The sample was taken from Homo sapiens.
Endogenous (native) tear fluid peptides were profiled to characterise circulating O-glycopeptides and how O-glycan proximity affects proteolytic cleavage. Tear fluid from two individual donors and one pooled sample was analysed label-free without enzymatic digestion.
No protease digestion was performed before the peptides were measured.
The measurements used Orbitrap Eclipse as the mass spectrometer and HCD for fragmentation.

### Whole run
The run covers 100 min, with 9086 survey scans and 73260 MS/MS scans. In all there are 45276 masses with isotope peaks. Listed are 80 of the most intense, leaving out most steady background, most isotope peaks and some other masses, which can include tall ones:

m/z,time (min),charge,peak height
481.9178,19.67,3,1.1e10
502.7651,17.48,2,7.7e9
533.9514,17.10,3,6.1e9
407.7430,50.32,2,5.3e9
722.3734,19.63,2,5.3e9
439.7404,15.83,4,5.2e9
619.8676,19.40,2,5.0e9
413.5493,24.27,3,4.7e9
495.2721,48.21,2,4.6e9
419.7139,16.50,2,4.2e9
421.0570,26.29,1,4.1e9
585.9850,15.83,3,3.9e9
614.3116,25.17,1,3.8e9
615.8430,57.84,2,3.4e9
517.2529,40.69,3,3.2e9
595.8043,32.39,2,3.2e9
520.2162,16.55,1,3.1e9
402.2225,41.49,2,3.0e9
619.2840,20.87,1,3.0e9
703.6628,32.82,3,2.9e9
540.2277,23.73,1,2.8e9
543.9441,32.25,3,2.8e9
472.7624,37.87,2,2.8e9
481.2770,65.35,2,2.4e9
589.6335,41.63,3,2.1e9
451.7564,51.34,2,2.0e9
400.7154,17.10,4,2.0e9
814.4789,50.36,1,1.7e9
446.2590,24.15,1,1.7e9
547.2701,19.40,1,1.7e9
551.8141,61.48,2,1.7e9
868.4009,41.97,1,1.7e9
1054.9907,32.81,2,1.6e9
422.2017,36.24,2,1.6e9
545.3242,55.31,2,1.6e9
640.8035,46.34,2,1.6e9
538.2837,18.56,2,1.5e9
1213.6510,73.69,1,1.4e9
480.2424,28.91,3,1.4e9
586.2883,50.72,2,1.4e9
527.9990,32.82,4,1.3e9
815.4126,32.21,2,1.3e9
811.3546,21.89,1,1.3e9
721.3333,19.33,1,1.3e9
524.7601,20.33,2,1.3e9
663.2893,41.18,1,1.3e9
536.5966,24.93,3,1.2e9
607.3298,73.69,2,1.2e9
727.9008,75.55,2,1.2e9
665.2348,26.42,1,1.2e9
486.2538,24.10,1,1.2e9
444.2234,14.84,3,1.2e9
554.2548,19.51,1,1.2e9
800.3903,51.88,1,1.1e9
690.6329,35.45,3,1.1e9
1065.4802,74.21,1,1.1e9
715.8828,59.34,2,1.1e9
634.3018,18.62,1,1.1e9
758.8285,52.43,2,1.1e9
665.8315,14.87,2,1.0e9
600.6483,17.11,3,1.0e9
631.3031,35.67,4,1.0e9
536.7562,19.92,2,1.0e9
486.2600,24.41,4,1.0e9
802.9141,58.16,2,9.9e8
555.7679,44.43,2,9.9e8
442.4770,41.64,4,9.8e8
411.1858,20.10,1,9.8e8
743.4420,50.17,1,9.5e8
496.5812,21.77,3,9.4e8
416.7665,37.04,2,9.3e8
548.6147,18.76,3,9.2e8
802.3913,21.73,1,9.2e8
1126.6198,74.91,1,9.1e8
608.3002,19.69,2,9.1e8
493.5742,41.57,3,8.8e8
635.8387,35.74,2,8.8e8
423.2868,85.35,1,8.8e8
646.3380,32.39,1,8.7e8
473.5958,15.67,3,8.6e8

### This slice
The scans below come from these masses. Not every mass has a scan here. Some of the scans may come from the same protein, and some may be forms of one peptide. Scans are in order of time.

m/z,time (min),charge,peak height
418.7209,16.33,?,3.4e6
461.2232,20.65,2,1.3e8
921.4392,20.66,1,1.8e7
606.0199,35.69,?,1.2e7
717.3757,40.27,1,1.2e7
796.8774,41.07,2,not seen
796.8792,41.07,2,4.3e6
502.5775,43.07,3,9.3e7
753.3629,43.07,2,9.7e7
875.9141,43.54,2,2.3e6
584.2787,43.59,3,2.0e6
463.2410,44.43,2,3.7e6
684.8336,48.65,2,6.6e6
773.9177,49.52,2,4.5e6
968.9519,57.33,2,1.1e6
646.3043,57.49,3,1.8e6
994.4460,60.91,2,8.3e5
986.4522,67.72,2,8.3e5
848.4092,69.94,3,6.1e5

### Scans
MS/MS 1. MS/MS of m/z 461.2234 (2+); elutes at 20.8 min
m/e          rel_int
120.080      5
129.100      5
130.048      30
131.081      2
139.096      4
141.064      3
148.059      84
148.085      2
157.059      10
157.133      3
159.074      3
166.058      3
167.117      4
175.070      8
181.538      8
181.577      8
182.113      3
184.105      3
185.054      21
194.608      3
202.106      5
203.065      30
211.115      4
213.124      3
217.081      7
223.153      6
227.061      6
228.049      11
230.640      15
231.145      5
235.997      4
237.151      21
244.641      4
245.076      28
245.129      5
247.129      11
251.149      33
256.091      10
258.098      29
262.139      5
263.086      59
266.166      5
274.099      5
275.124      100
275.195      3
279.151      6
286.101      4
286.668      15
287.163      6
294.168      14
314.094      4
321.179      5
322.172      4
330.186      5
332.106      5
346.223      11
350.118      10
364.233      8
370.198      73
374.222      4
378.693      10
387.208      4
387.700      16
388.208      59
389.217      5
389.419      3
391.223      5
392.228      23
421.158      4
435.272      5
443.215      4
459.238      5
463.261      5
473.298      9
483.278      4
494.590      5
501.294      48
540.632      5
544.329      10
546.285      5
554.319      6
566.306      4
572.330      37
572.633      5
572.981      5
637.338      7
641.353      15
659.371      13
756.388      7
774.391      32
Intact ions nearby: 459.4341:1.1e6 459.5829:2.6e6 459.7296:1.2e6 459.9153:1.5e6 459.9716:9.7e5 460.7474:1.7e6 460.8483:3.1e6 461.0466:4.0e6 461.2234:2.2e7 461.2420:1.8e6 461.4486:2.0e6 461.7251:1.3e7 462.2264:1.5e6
Ranking:
  HHLLASDE - secure, 99%
From: Lipocalin-1 (LCN1, P31025) (or a close relative)
Labelled peaks:
275.124: b2
148.059: y1
370.198: b3-18
388.208: b3
263.086: y2
501.294: b4
572.330: b5
251.149: b4^2
774.391: b7
130.048: y1-18
203.065: internal-SD
245.076: y2-18
185.054: internal-SD-18
387.700: b7^2
286.668: b5^2
641.353: b6-18
659.371: b6
247.129: a2
378.693: b7-18^2
350.118: y3
473.298: a4
175.070: internal-SD-28
364.233: internal-HLL
756.388: b7-18
554.319: b5-18
435.272: internal-HLLA
330.186: b6^2
332.106: y3-18
321.179: b6-18^2
421.158: y4
483.278: b4-18
159.074: internal-AS
141.064: internal-AS-18
131.081: internal-AS-28

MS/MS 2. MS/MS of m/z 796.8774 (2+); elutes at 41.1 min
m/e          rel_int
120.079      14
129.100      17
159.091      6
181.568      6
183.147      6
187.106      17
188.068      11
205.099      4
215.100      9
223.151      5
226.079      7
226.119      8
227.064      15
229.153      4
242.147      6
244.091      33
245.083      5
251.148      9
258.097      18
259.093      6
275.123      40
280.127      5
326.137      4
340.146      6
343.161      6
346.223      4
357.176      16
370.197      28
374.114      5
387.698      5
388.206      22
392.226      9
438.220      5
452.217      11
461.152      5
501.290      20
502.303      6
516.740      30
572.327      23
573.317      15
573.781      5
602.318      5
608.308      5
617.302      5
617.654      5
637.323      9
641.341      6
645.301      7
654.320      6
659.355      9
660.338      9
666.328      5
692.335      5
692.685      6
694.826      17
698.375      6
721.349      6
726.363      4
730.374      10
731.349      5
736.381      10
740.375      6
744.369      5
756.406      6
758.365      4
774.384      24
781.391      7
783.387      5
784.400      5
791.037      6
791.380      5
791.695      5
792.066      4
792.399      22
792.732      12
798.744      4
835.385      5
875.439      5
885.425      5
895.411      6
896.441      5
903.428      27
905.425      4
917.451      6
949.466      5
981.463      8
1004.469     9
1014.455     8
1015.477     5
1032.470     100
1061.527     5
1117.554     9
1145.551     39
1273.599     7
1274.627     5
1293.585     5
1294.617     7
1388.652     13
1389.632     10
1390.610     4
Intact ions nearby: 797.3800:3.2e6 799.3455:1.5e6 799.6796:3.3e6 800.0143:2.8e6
Relative to scan 1, this peptide measures about 671.31 Da heavier. The peaks in common include that scan's b2, b3, b4, b5, b6, b7 and b7^2.
Ranking:
  HHLLASDEEIQDVS - secure, 99%
From: Lipocalin-1 (LCN1, P31025) (or a close relative)
Labelled peaks:
1032.470: b9
275.123: b2
1145.551: b10
244.091: internal-QD
516.740: b9^2
370.197: b3-18
903.428: b8
774.384: b7
572.327: b5
388.206: b3
501.290: b4
187.106: y2-18
694.826: b12^2
357.176: internal-IQD
1388.652: b12
452.217: b8^2
659.355: b6
1117.554: a10
251.148: internal-HL
1004.469: a9
215.100: internal-DV
1014.455: b9-18
1273.599: b11
259.093: internal-EE
641.341: b6-18
242.147: internal-IQ
343.161: internal-QDV
461.152: internal-SDEE
885.425: b8-18
387.698: b7^2

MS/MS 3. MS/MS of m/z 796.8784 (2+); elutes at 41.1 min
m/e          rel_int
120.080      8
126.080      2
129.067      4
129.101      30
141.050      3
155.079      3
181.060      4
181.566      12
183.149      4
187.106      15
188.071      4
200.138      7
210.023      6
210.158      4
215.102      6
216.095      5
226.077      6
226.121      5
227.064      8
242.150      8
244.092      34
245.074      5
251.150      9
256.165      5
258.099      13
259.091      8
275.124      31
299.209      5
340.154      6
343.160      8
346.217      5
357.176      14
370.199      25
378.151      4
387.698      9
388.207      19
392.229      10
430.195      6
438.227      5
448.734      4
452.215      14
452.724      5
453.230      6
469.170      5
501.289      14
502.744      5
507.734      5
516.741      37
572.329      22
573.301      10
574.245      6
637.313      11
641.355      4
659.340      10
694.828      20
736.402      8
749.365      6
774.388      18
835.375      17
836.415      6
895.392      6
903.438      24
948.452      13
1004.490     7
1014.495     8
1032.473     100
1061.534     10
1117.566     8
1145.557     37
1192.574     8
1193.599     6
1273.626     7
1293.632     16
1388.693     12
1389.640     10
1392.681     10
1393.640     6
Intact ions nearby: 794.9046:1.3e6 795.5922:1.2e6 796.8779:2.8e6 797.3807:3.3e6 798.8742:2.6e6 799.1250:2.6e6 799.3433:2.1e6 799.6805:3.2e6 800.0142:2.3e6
The same precursor as scan 2 and at about the same time. The peaks in common include scan 2's b7^2, b8, b8^2, b9, b9^2, b10, b11 and b12^2.
Ranking:
  HHLLASDEEIQDVS - secure, 99%
From: Lipocalin-1 (LCN1, P31025) (or a close relative)
Labelled peaks:
1032.473: b9
516.741: b9^2
1145.557: b10
244.092: internal-QD
275.124: b2
370.199: b3-18
903.438: b8
572.329: b5
694.828: b12^2
388.207: b3
774.388: b7
187.106: y2-18
501.289: b4
452.215: b8^2
357.176: internal-IQD
637.313: b11^2
387.698: b7^2
251.150: internal-HL
227.064: internal-DE-18
343.160: internal-QDV
242.150: internal-IQ
1117.566: a10
259.091: internal-EE
1273.626: b11
215.102: internal-DV
430.195: y4-18
507.734: b9-18^2
245.074: internal-DE
641.355: b6-18

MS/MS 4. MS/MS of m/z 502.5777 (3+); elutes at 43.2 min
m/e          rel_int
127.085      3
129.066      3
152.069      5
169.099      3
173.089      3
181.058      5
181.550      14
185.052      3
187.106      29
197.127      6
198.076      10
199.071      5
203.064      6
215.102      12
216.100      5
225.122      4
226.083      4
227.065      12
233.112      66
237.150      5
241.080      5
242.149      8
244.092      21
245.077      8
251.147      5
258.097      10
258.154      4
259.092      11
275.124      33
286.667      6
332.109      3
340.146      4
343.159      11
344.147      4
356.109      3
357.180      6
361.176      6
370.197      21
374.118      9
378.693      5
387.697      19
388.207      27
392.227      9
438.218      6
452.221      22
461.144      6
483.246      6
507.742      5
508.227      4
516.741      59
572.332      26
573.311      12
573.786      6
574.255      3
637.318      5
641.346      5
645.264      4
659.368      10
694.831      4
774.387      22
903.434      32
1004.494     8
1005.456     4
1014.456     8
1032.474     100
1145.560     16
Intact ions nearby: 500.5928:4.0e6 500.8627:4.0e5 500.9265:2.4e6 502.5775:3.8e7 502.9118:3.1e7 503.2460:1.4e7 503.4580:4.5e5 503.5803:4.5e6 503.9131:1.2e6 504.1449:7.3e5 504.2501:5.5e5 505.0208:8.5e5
Relative to scan 2, the neutral mass is about 87.03 Da lighter. The peaks in common include that scan's b7, b7^2, b8, b8^2, b9, b9^2, b10 and b12^2.
Ranking:
  HHLLASDEEIQDV - secure, 99%
From: Lipocalin-1 (LCN1, P31025) (or a close relative)
Labelled peaks:
1032.474: b9
233.112: y2
516.741: b9^2
275.124: b2
903.434: b8
388.207: b3
572.332: b5
452.221: b8^2
774.387: b7
244.092: internal-QD
370.197: b3-18
387.697: b7^2
1145.560: b10
227.065: internal-DE-18
215.102: y2-18
343.159: y3-18
259.092: internal-EE
659.368: b6
374.118: internal-DEE
242.149: b4-18^2
245.077: internal-DE
1014.456: b9-18
286.667: b5^2
361.176: y3
357.180: internal-IQD
241.080: internal-EE-18
641.346: b6-18
378.693: b7-18^2
251.147: b4^2
637.318: b11^2
216.100: internal-QD-28
507.742: b9-18^2
1005.456: y9
694.831: b12^2
344.147: y3-17
356.109: internal-DEE-18
332.109: internal-SDE

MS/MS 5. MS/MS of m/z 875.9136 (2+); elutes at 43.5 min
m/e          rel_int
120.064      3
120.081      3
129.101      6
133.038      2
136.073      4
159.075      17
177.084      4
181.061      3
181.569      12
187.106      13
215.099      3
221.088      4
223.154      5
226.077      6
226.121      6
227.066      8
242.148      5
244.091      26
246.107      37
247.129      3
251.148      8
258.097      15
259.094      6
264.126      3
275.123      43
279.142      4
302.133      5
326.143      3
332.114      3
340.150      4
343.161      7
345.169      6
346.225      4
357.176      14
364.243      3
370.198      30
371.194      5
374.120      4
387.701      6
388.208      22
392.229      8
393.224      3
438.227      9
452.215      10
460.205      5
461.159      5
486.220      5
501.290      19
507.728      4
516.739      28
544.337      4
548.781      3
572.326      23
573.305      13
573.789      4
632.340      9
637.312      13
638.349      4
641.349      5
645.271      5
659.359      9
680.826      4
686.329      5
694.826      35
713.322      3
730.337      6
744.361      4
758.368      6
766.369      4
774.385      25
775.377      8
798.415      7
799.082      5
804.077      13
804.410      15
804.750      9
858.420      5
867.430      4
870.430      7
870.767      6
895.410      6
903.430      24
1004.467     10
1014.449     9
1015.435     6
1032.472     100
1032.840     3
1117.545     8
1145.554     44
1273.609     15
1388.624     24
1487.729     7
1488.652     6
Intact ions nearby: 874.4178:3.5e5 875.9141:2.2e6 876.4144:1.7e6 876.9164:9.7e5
Compared with scan 3, this peptide measures about 158.07 Da heavier. Shared peaks include scan 3's b8, b8^2, b9, b9^2, b10, b11, b11^2 and b12^2.
Ranking:
  HHLLASDEEIQDVSGT - secure, 99%
From: Lipocalin-1 (LCN1, P31025) (or a close relative)
Labelled peaks:
1032.472: b9
1145.554: b10
275.123: b2
246.107: y3-18
694.826: b12^2
370.198: b3-18
516.739: b9^2
244.091: internal-QD
774.385: b7
1388.624: b12
903.430: b8
572.326: b5
388.208: b3
501.290: b4
159.075: y2-18
1273.609: b11
357.176: internal-IQD
637.312: b11^2
187.106: internal-VS
1004.467: a9
452.215: b8^2
659.359: b6
1014.449: b9-18
251.148: internal-HL
343.161: internal-QDV
1487.729: b13
345.169: y4-18
242.148: internal-IQ
641.349: b6-18
460.205: y5-18
302.133: internal-DVS
223.154: internal-HL-28
486.220: internal-EIQD
374.120: internal-DEE
744.361: b13^2
507.728: b9-18^2
544.337: a5
177.084: y2
215.099: internal-DV
120.064: y1
247.129: a2

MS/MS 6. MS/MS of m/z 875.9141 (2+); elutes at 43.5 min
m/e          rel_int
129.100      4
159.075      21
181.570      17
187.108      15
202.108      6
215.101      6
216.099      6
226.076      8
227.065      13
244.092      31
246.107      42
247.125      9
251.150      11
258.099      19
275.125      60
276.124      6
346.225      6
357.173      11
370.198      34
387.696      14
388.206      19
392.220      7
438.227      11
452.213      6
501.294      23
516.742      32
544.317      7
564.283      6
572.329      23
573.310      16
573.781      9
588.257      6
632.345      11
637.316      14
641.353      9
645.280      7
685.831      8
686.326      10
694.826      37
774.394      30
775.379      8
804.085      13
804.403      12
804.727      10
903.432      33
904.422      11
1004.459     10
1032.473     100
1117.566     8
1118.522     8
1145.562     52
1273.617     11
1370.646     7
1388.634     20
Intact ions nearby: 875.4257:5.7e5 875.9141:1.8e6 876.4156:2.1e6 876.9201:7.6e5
The same precursor as scan 5 and at about the same time. Shared peaks include that scan's b8^2, b9, b9^2, b10, b11, b11^2, b12 and b12^2.
Ranking:
  HHLLASDEEIQDVSGT - secure, 99%
From: Lipocalin-1 (LCN1, P31025) (or a close relative)
Labelled peaks:
1032.473: b9
275.125: b2
1145.562: b10
246.107: y3-18
694.826: b12^2
370.198: b3-18
903.432: b8
516.742: b9^2
244.092: internal-QD
774.394: b7
501.294: b4
572.329: b5
159.075: y2-18
1388.634: b12
388.206: b3
187.108: internal-VS
637.316: b11^2
251.150: internal-HL
1273.617: b11
686.326: b12-18^2 iso1
641.353: b6-18
1117.566: a10
685.831: b12-18^2
1370.646: b12-18
588.257: y6-18
216.099: internal-QD-28
564.283: b10-18^2
215.101: internal-DV
452.213: b8^2

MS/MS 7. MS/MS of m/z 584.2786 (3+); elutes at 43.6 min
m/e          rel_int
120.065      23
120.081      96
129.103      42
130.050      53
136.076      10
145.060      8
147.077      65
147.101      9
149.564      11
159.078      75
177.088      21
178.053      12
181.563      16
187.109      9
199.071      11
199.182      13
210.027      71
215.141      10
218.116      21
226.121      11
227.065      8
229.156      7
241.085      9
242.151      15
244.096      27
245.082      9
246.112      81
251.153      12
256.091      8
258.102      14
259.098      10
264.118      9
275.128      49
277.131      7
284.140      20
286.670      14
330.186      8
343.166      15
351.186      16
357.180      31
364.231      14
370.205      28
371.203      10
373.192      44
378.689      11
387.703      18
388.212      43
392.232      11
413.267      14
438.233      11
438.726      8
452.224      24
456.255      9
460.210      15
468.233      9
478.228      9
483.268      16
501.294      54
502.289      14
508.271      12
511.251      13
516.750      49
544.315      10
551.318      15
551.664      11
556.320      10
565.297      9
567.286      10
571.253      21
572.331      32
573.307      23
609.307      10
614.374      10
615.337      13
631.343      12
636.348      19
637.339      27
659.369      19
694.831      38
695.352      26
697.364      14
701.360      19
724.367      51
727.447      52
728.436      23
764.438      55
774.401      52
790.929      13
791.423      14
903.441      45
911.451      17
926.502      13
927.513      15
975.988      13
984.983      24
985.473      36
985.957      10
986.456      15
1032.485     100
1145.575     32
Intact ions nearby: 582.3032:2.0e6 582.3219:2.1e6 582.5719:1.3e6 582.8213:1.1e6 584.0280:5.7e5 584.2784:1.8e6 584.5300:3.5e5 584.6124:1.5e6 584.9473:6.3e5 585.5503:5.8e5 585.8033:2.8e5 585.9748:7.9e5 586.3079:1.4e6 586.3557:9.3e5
The same neutral mass as scan 6, at another charge and at about the same time. The peaks in common include that scan's b5, b7, b8, b8^2, b9, b9^2, b10 and b12^2.
Ranking:
  HHLLASDEEIQDVSGT - secure, 99%
From: Lipocalin-1 (LCN1, P31025) (or a close relative)
Labelled peaks:
1032.485: b9
246.112: y3-18
159.078: y2-18
501.294: b4
774.401: b7
275.128: b2
516.750: b9^2
903.441: b8
388.212: b3
694.831: b12^2
572.331: b5
1145.575: b10
357.180: internal-IQD
370.205: b3-18
452.224: b8^2
120.065: y1
177.088: y2
659.369: b6
701.360: y7-18
387.703: b7^2
343.166: internal-QDV
242.151: b4-18^2
460.210: y5-18
286.670: b5^2
251.153: b4^2
378.689: b7-18^2
264.118: y3
478.228: y5
330.186: b6^2

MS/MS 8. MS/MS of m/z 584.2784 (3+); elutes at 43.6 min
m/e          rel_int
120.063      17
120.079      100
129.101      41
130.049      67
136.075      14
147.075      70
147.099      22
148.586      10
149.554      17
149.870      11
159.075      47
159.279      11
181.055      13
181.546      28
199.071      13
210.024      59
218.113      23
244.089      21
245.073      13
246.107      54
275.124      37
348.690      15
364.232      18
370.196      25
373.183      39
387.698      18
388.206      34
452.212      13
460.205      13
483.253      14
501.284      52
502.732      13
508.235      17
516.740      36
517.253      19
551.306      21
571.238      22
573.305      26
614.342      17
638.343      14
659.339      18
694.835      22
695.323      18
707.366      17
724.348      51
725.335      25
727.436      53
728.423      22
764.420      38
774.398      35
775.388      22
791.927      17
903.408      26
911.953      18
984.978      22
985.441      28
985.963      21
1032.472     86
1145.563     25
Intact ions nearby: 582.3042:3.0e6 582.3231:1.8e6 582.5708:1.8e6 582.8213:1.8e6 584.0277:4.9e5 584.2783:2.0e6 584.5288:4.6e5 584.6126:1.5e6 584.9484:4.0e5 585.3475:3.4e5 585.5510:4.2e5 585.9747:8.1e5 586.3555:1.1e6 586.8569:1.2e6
Same neutral mass as scan 6, in a different charge state and at about the same time. Recurring here: scan 6's b3, b4, b7, b8^2, b9, b9^2, b10 and b12^2.
Ranking:
  HHLLASDEEIQDVSGT - secure, 99%
From: Lipocalin-1 (LCN1, P31025) (or a close relative)
Labelled peaks:
1032.472: b9
246.107: y3-18
501.284: b4
159.075: y2-18
275.124: b2
516.740: b9^2
774.398: b7
388.206: b3
370.196: b3-18
1145.563: b10
694.835: b12^2
364.232: internal-HLL
387.698: b7^2
460.205: y5-18
452.212: b8^2

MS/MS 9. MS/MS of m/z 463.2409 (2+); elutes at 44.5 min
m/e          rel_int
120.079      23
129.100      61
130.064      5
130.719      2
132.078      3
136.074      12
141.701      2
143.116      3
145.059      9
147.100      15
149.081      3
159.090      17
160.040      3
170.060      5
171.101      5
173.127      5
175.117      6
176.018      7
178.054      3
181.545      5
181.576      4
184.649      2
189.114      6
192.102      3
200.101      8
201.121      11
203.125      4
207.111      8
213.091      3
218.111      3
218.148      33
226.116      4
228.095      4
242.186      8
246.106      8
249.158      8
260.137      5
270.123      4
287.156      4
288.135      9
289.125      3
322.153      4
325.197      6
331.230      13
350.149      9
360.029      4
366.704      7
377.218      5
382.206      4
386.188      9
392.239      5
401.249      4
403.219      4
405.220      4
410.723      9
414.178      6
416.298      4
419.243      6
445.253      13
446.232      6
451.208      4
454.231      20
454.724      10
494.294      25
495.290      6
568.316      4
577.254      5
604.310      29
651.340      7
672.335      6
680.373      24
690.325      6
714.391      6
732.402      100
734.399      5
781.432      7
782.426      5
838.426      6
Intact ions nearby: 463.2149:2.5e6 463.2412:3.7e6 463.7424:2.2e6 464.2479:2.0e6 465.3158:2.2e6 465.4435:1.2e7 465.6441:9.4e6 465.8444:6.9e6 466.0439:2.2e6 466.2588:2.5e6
Ranking:
  SGTWYLKA - probable, 95%
From: Lipocalin-1 (LCN1, P31025) (or a close relative)
Labelled peaks:
218.148: y2
494.294: y4
680.373: y5
454.231: prec-18^2
159.090: imm. W
331.230: y3
136.074: imm. Y
201.121: y2-17
454.724: prec-17^2
145.059: b2
410.723: y7-18^2
246.106: b3
781.432: y6
690.325: b6-18
838.426: y7
414.178: b4-18
382.206: y6-18^2
228.095: b3-18
218.111: a3

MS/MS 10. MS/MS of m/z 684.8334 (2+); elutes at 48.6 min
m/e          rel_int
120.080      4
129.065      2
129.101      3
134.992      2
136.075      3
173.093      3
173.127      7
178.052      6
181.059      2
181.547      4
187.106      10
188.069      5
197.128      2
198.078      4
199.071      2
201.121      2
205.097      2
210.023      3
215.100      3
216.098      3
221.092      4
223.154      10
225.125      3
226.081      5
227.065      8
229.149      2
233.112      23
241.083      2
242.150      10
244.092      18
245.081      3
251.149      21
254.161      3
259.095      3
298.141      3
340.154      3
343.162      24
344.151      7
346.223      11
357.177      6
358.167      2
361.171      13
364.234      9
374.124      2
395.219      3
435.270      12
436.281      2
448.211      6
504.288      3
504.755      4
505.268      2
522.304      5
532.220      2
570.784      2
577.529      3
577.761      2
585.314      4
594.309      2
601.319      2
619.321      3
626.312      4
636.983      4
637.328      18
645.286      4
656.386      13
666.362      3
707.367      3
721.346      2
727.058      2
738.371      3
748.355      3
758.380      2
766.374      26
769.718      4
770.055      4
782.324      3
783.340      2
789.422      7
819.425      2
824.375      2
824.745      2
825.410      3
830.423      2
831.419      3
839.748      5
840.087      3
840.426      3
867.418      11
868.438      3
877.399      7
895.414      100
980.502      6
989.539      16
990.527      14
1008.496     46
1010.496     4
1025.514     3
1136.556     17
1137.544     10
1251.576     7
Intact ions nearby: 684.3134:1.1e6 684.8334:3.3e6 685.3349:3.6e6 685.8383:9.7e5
Relative to scan 4, this peptide measures about 137.06 Da lighter. Shared peaks include scan 4's y2 and y3. Shifted by that mass: scan 4's b3 to 251.149 (b2 here), b5 to 435.270 (b4 here), b6 to 522.304 (b5 here), b7 to 637.328 (b6 here), b8 to 766.374 (b7 here).
Ranking:
  HLLASDEEIQDV - secure, 99%
From: Lipocalin-1 (LCN1, P31025) (or a close relative)
Labelled peaks:
895.414: b8
1008.496: b9
766.374: b7
343.162: y3-18
233.112: y2
251.149: b2
244.092: internal-QD
637.328: b6
1136.556: b10
361.171: y3
435.270: b4
346.223: b3-18
867.418: a8
242.150: internal-IQ
223.154: a2
364.234: b3
877.399: b8-18
1251.576: b11
357.177: internal-IQD
448.211: b8^2
980.502: a9
522.304: b5
504.755: b9^2
504.288: b5-18
216.098: internal-QD-28
748.355: b7-18
738.371: a7
215.100: y2-18
619.321: b6-18

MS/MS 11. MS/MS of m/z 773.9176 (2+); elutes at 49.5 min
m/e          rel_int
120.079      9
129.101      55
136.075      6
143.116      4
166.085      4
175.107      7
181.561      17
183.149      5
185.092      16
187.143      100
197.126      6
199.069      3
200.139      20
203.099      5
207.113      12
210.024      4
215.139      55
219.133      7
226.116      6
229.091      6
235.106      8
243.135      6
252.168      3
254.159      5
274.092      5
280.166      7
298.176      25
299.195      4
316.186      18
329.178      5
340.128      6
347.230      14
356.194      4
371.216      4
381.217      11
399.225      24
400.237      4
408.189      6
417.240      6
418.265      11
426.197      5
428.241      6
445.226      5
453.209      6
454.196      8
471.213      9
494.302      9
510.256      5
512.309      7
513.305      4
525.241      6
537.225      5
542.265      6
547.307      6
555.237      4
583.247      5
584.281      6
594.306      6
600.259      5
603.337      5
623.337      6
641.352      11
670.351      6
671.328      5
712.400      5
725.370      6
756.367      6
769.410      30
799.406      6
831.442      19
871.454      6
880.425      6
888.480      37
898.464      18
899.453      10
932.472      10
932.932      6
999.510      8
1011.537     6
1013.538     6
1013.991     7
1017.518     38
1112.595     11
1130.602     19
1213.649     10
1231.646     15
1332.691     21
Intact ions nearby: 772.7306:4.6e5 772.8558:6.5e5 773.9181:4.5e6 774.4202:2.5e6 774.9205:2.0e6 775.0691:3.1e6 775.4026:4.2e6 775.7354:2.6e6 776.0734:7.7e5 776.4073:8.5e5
Ranking:
  TLTTLEGGNLEAKVT - secure, 99%
From: Lipocalin-1 (LCN1, P31025)
Labelled peaks:
187.143: a2
215.139: b2
1017.518: y10
888.480: y9
298.176: b3-18
399.225: b4-18
1332.691: y13
200.139: internal-AK
1130.602: y11
316.186: b3
1231.646: y12
347.230: y3
418.265: y4
1112.595: y11-18
641.352: b6-18
1213.649: y12-18
999.510: y10-18
512.309: b5-18
219.133: y2
417.240: b4
547.307: y5
243.135: internal-LE
871.454: y9-17
229.091: internal-GGN
197.126: b2-18
445.226: internal-TTLE

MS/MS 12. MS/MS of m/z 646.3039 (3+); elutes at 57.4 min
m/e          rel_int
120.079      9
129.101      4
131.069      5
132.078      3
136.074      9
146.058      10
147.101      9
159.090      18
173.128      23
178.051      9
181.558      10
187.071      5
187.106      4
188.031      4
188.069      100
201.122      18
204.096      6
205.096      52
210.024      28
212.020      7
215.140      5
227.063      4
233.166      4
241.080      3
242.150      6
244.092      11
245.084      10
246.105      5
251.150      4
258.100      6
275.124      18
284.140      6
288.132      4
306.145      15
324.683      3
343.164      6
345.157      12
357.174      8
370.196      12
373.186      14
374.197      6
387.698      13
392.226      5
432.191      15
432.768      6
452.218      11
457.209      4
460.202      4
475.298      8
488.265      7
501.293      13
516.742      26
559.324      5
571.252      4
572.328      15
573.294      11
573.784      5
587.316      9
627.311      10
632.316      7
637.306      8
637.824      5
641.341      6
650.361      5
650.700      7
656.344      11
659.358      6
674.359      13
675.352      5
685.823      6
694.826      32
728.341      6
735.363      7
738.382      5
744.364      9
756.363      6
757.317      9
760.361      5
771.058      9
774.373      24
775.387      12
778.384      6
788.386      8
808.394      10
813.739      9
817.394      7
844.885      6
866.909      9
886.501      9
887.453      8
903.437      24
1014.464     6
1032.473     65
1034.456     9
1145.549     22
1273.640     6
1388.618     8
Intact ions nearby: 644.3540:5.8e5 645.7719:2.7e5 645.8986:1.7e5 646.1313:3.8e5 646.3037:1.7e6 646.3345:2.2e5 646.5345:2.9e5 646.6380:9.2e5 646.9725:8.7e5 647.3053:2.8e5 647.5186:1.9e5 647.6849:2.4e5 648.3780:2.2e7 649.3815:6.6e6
Compared with scan 7, the neutral mass is about 186.08 Da heavier. Recurring here: scan 7's b5, b6, b7^2, b8, b8^2, b9, b9^2 and b12^2. Shifted by that mass: that scan's y1 to 306.145 (y2 here).
Ranking:
  HHLLASDEEIQDVSGTW - secure, 99%
From: Lipocalin-1 (LCN1, P31025) (or a close relative)
Labelled peaks:
1032.473: b9
205.096: y1
694.826: b12^2
516.742: b9^2
903.437: b8
1145.549: b10
275.124: b2
159.090: imm. W
306.145: y2
572.328: b5
432.191: y4-18
387.698: b7^2
501.293: b4
370.196: b3-18
345.157: y3-18
244.092: internal-QD
452.218: b8^2
744.364: b13^2
866.909: b16^2
637.306: b11^2
357.174: internal-IQD
735.363: b13-18^2
1014.464: b9-18
641.341: b6-18
242.150: b4-18^2
659.358: b6
685.823: b12-18^2
251.150: b4^2
288.132: y2-18
187.106: internal-VS

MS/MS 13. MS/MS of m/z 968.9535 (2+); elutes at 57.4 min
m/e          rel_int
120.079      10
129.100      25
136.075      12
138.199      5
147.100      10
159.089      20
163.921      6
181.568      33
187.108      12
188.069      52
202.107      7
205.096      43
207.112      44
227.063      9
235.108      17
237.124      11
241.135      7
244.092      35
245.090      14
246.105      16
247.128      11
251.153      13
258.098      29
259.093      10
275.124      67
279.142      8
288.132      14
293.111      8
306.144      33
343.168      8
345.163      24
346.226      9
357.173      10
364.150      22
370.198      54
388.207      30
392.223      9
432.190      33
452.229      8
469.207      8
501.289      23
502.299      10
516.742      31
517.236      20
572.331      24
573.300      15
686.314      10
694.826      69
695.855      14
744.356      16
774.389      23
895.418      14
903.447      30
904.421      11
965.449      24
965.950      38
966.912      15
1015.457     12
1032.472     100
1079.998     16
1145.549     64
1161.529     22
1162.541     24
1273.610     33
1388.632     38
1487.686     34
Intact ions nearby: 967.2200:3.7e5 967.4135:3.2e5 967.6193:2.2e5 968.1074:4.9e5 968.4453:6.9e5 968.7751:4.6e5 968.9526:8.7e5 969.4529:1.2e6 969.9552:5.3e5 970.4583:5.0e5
Same neutral mass as scan 12, at another charge and at about the same time. Shared peaks include that scan's b8, b9, b9^2, b10, b12^2, b13^2, y1 and y2.
Ranking:
  HHLLASDEEIQDVSGTW - secure, 99%
From: Lipocalin-1 (LCN1, P31025) (or a close relative)
Labelled peaks:
1032.472: b9
694.826: b12^2
275.124: b2
1145.549: b10
370.198: b3-18
205.096: y1
1388.632: b12
244.092: internal-QD
1487.686: b13
432.190: y4-18
1273.610: b11
306.144: y2
516.742: b9^2
903.447: b8
388.207: b3
572.331: b5
774.389: b7
501.289: b4
159.089: imm. W
744.356: b13^2
246.105: internal-SGT
288.132: y2-18
187.108: internal-VS
247.128: a2
357.173: internal-IQD
686.314: b12-17^2
259.093: internal-EE

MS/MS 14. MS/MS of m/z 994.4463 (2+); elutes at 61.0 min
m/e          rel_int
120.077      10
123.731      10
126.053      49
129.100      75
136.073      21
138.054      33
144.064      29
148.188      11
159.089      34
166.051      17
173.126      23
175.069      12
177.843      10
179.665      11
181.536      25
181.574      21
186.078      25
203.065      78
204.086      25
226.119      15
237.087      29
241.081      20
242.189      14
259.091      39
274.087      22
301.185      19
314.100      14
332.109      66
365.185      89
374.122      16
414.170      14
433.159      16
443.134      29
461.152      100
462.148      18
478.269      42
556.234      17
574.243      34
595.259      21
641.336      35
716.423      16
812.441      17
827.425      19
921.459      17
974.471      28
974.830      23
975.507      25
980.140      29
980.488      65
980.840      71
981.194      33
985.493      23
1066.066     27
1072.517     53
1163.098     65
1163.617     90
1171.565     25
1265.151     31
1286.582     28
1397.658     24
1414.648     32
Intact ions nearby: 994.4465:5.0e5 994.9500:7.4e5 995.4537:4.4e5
Ranking:
  SDEEIQDVSGTWYLKAM[Oxidation] - secure, 99%
From: Lipocalin-1 (LCN1, P31025) (or a close relative)
Labelled peaks:
461.152: b4
365.185: y3
203.065: b2
332.109: b3
1072.517: y9
478.269: y4
259.091: internal-EE
641.336: y5
574.243: b5
159.089: imm. W
1414.648: y12
237.087: y2
443.134: b4-18
1171.565: y10
1397.658: y12-17
985.493: y8
136.073: imm. Y
241.081: internal-EE-18
301.185: y3-64
827.425: y6
166.051: y1
556.234: b5-18
374.122: internal-DEE
433.159: a4
314.100: b3-18
175.069: a2

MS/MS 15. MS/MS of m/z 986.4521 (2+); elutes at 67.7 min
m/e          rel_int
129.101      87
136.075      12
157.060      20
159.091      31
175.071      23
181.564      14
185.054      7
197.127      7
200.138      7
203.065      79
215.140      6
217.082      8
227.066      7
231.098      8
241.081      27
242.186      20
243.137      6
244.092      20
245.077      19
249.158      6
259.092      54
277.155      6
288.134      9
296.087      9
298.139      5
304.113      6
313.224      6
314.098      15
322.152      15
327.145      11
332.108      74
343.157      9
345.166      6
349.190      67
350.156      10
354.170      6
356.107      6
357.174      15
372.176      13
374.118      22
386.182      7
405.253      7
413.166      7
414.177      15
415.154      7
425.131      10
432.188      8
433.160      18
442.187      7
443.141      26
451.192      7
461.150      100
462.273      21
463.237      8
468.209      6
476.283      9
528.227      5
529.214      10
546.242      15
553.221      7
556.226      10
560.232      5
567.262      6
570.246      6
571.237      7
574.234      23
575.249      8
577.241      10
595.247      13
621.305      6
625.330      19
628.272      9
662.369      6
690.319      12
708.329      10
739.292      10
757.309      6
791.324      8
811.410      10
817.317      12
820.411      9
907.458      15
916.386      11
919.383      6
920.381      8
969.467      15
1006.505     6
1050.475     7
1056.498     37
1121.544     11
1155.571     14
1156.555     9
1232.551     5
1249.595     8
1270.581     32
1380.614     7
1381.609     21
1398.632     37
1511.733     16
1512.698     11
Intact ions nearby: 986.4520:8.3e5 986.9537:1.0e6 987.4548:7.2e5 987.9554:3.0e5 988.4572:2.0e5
Against scan 14, the neutral mass is about 15.99 Da lighter. The peaks in common include that scan's b2, b3, b4 and b5. Shifted by that mass: that scan's y3 to 349.190, y4 to 462.273, y10 to 1155.571.
Ranking:
  SDEEIQDVSGTWYLKAM - secure, 99%
From: Lipocalin-1 (LCN1, P31025) (or a close relative)
Labelled peaks:
461.150: b4
203.065: b2
332.108: b3
349.190: y3
259.092: internal-EE
1056.498: y9
159.091: imm. W
241.081: internal-EE-18
443.141: b4-18
175.071: a2
574.234: b5
374.118: internal-DEE
462.273: y4
244.092: internal-QD
242.186: internal-LK
625.330: y5
245.077: internal-DE
1511.733: y13
314.098: b3-18
357.174: internal-IQD
546.242: a5
969.467: y8
1155.571: y10
372.176: internal-EEI
817.317: b7
136.075: imm. Y
916.386: b8
811.410: y6
556.226: b5-18
288.134: internal-TW
343.157: internal-QDV
476.283: internal-YLKA
231.098: internal-EE-28
432.188: internal-SGTW
217.082: internal-DE-28
451.192: internal-TWY
185.054: b2-18
200.138: internal-KA
227.066: internal-DE-18
304.113: a3
249.158: internal-YL-28
277.155: internal-YL
313.224: internal-LKA
356.107: internal-DEE-18

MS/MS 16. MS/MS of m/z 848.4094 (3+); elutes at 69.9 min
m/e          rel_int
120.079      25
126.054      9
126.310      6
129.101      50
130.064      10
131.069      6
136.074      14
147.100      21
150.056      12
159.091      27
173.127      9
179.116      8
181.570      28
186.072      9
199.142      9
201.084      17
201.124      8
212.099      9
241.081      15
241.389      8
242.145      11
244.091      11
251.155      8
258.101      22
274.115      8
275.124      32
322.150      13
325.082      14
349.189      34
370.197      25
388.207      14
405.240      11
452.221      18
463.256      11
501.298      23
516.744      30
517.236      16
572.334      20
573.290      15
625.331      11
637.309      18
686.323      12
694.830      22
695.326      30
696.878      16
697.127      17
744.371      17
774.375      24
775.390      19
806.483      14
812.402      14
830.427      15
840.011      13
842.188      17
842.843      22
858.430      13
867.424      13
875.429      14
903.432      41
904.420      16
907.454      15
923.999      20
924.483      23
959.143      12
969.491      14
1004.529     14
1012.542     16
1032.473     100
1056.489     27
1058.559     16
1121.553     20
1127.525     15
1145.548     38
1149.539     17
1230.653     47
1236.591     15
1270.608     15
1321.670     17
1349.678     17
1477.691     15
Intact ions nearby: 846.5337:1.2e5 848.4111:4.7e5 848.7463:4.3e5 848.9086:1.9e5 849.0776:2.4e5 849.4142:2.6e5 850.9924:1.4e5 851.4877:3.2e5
Compared with scan 15, this peptide measures about 571.32 Da heavier. Recurring here: that scan's y3 and y5. Moved by the same mass: scan 15's b2 to 774.375 (b7 here), b3 to 903.432 (b8 here), b4 to 1032.473 (b9 here), b5 to 1145.548 (b10 here).
Ranking:
  HHLLASDEEIQDVSGTWYLKAM - secure, 99%
From: Lipocalin-1 (LCN1, P31025) (or a close relative)
Labelled peaks:
1032.473: b9
903.432: b8
1145.548: b10
349.189: y3
275.124: b2
695.326: b12^2 iso1
516.744: b9^2
159.091: imm. W
370.197: b3-18
774.375: b7
501.298: b4
694.830: b12^2
572.334: b5
452.221: b8^2
637.309: b11^2
744.371: b13^2
1270.608: y11
573.290: b10^2
812.402: y14-17^2
136.074: imm. Y
388.207: b3
969.491: y8
150.056: y1
686.323: b12-17^2
625.331: y5
242.145: b4-18^2
244.091: internal-QD

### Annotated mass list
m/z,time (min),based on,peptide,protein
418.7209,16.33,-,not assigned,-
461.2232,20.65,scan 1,HHLLASDE,LCN1 (or a close relative)
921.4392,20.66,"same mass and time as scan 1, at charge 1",HHLLASDE,LCN1 (or a close relative)
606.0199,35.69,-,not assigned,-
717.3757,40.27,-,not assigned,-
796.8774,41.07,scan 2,HHLLASDEEIQDVS,LCN1 (or a close relative)
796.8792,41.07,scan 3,HHLLASDEEIQDVS,LCN1 (or a close relative)
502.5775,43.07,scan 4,HHLLASDEEIQDV,LCN1 (or a close relative)
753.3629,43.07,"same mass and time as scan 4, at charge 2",HHLLASDEEIQDV,LCN1 (or a close relative)
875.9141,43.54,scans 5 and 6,HHLLASDEEIQDVSGT,LCN1 (or a close relative)
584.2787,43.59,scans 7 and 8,HHLLASDEEIQDVSGT,LCN1 (or a close relative)
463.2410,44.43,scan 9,SGTWYLKA,LCN1 (or a close relative)
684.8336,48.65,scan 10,HLLASDEEIQDV,LCN1 (or a close relative)
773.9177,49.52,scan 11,TLTTLEGGNLEAKVT,LCN1
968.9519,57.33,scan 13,HHLLASDEEIQDVSGTW,LCN1 (or a close relative)
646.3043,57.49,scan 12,HHLLASDEEIQDVSGTW,LCN1 (or a close relative)
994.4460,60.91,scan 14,SDEEIQDVSGTWYLKAM[Oxidation],LCN1 (or a close relative)
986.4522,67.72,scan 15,SDEEIQDVSGTWYLKAM,LCN1 (or a close relative)
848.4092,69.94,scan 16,HHLLASDEEIQDVSGTWYLKAM,LCN1 (or a close relative)

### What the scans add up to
- Scans 1, 2, 3, 4, 5, 6, 7, 8, 9, 10, 11, 12, 13, 14, 15 and 16: 10 peptides of Lipocalin-1 (LCN1, P31025). These scans cover residues 19-40 and 58-72 of its 176 residues. 9 of the peptides could also come from a close relative.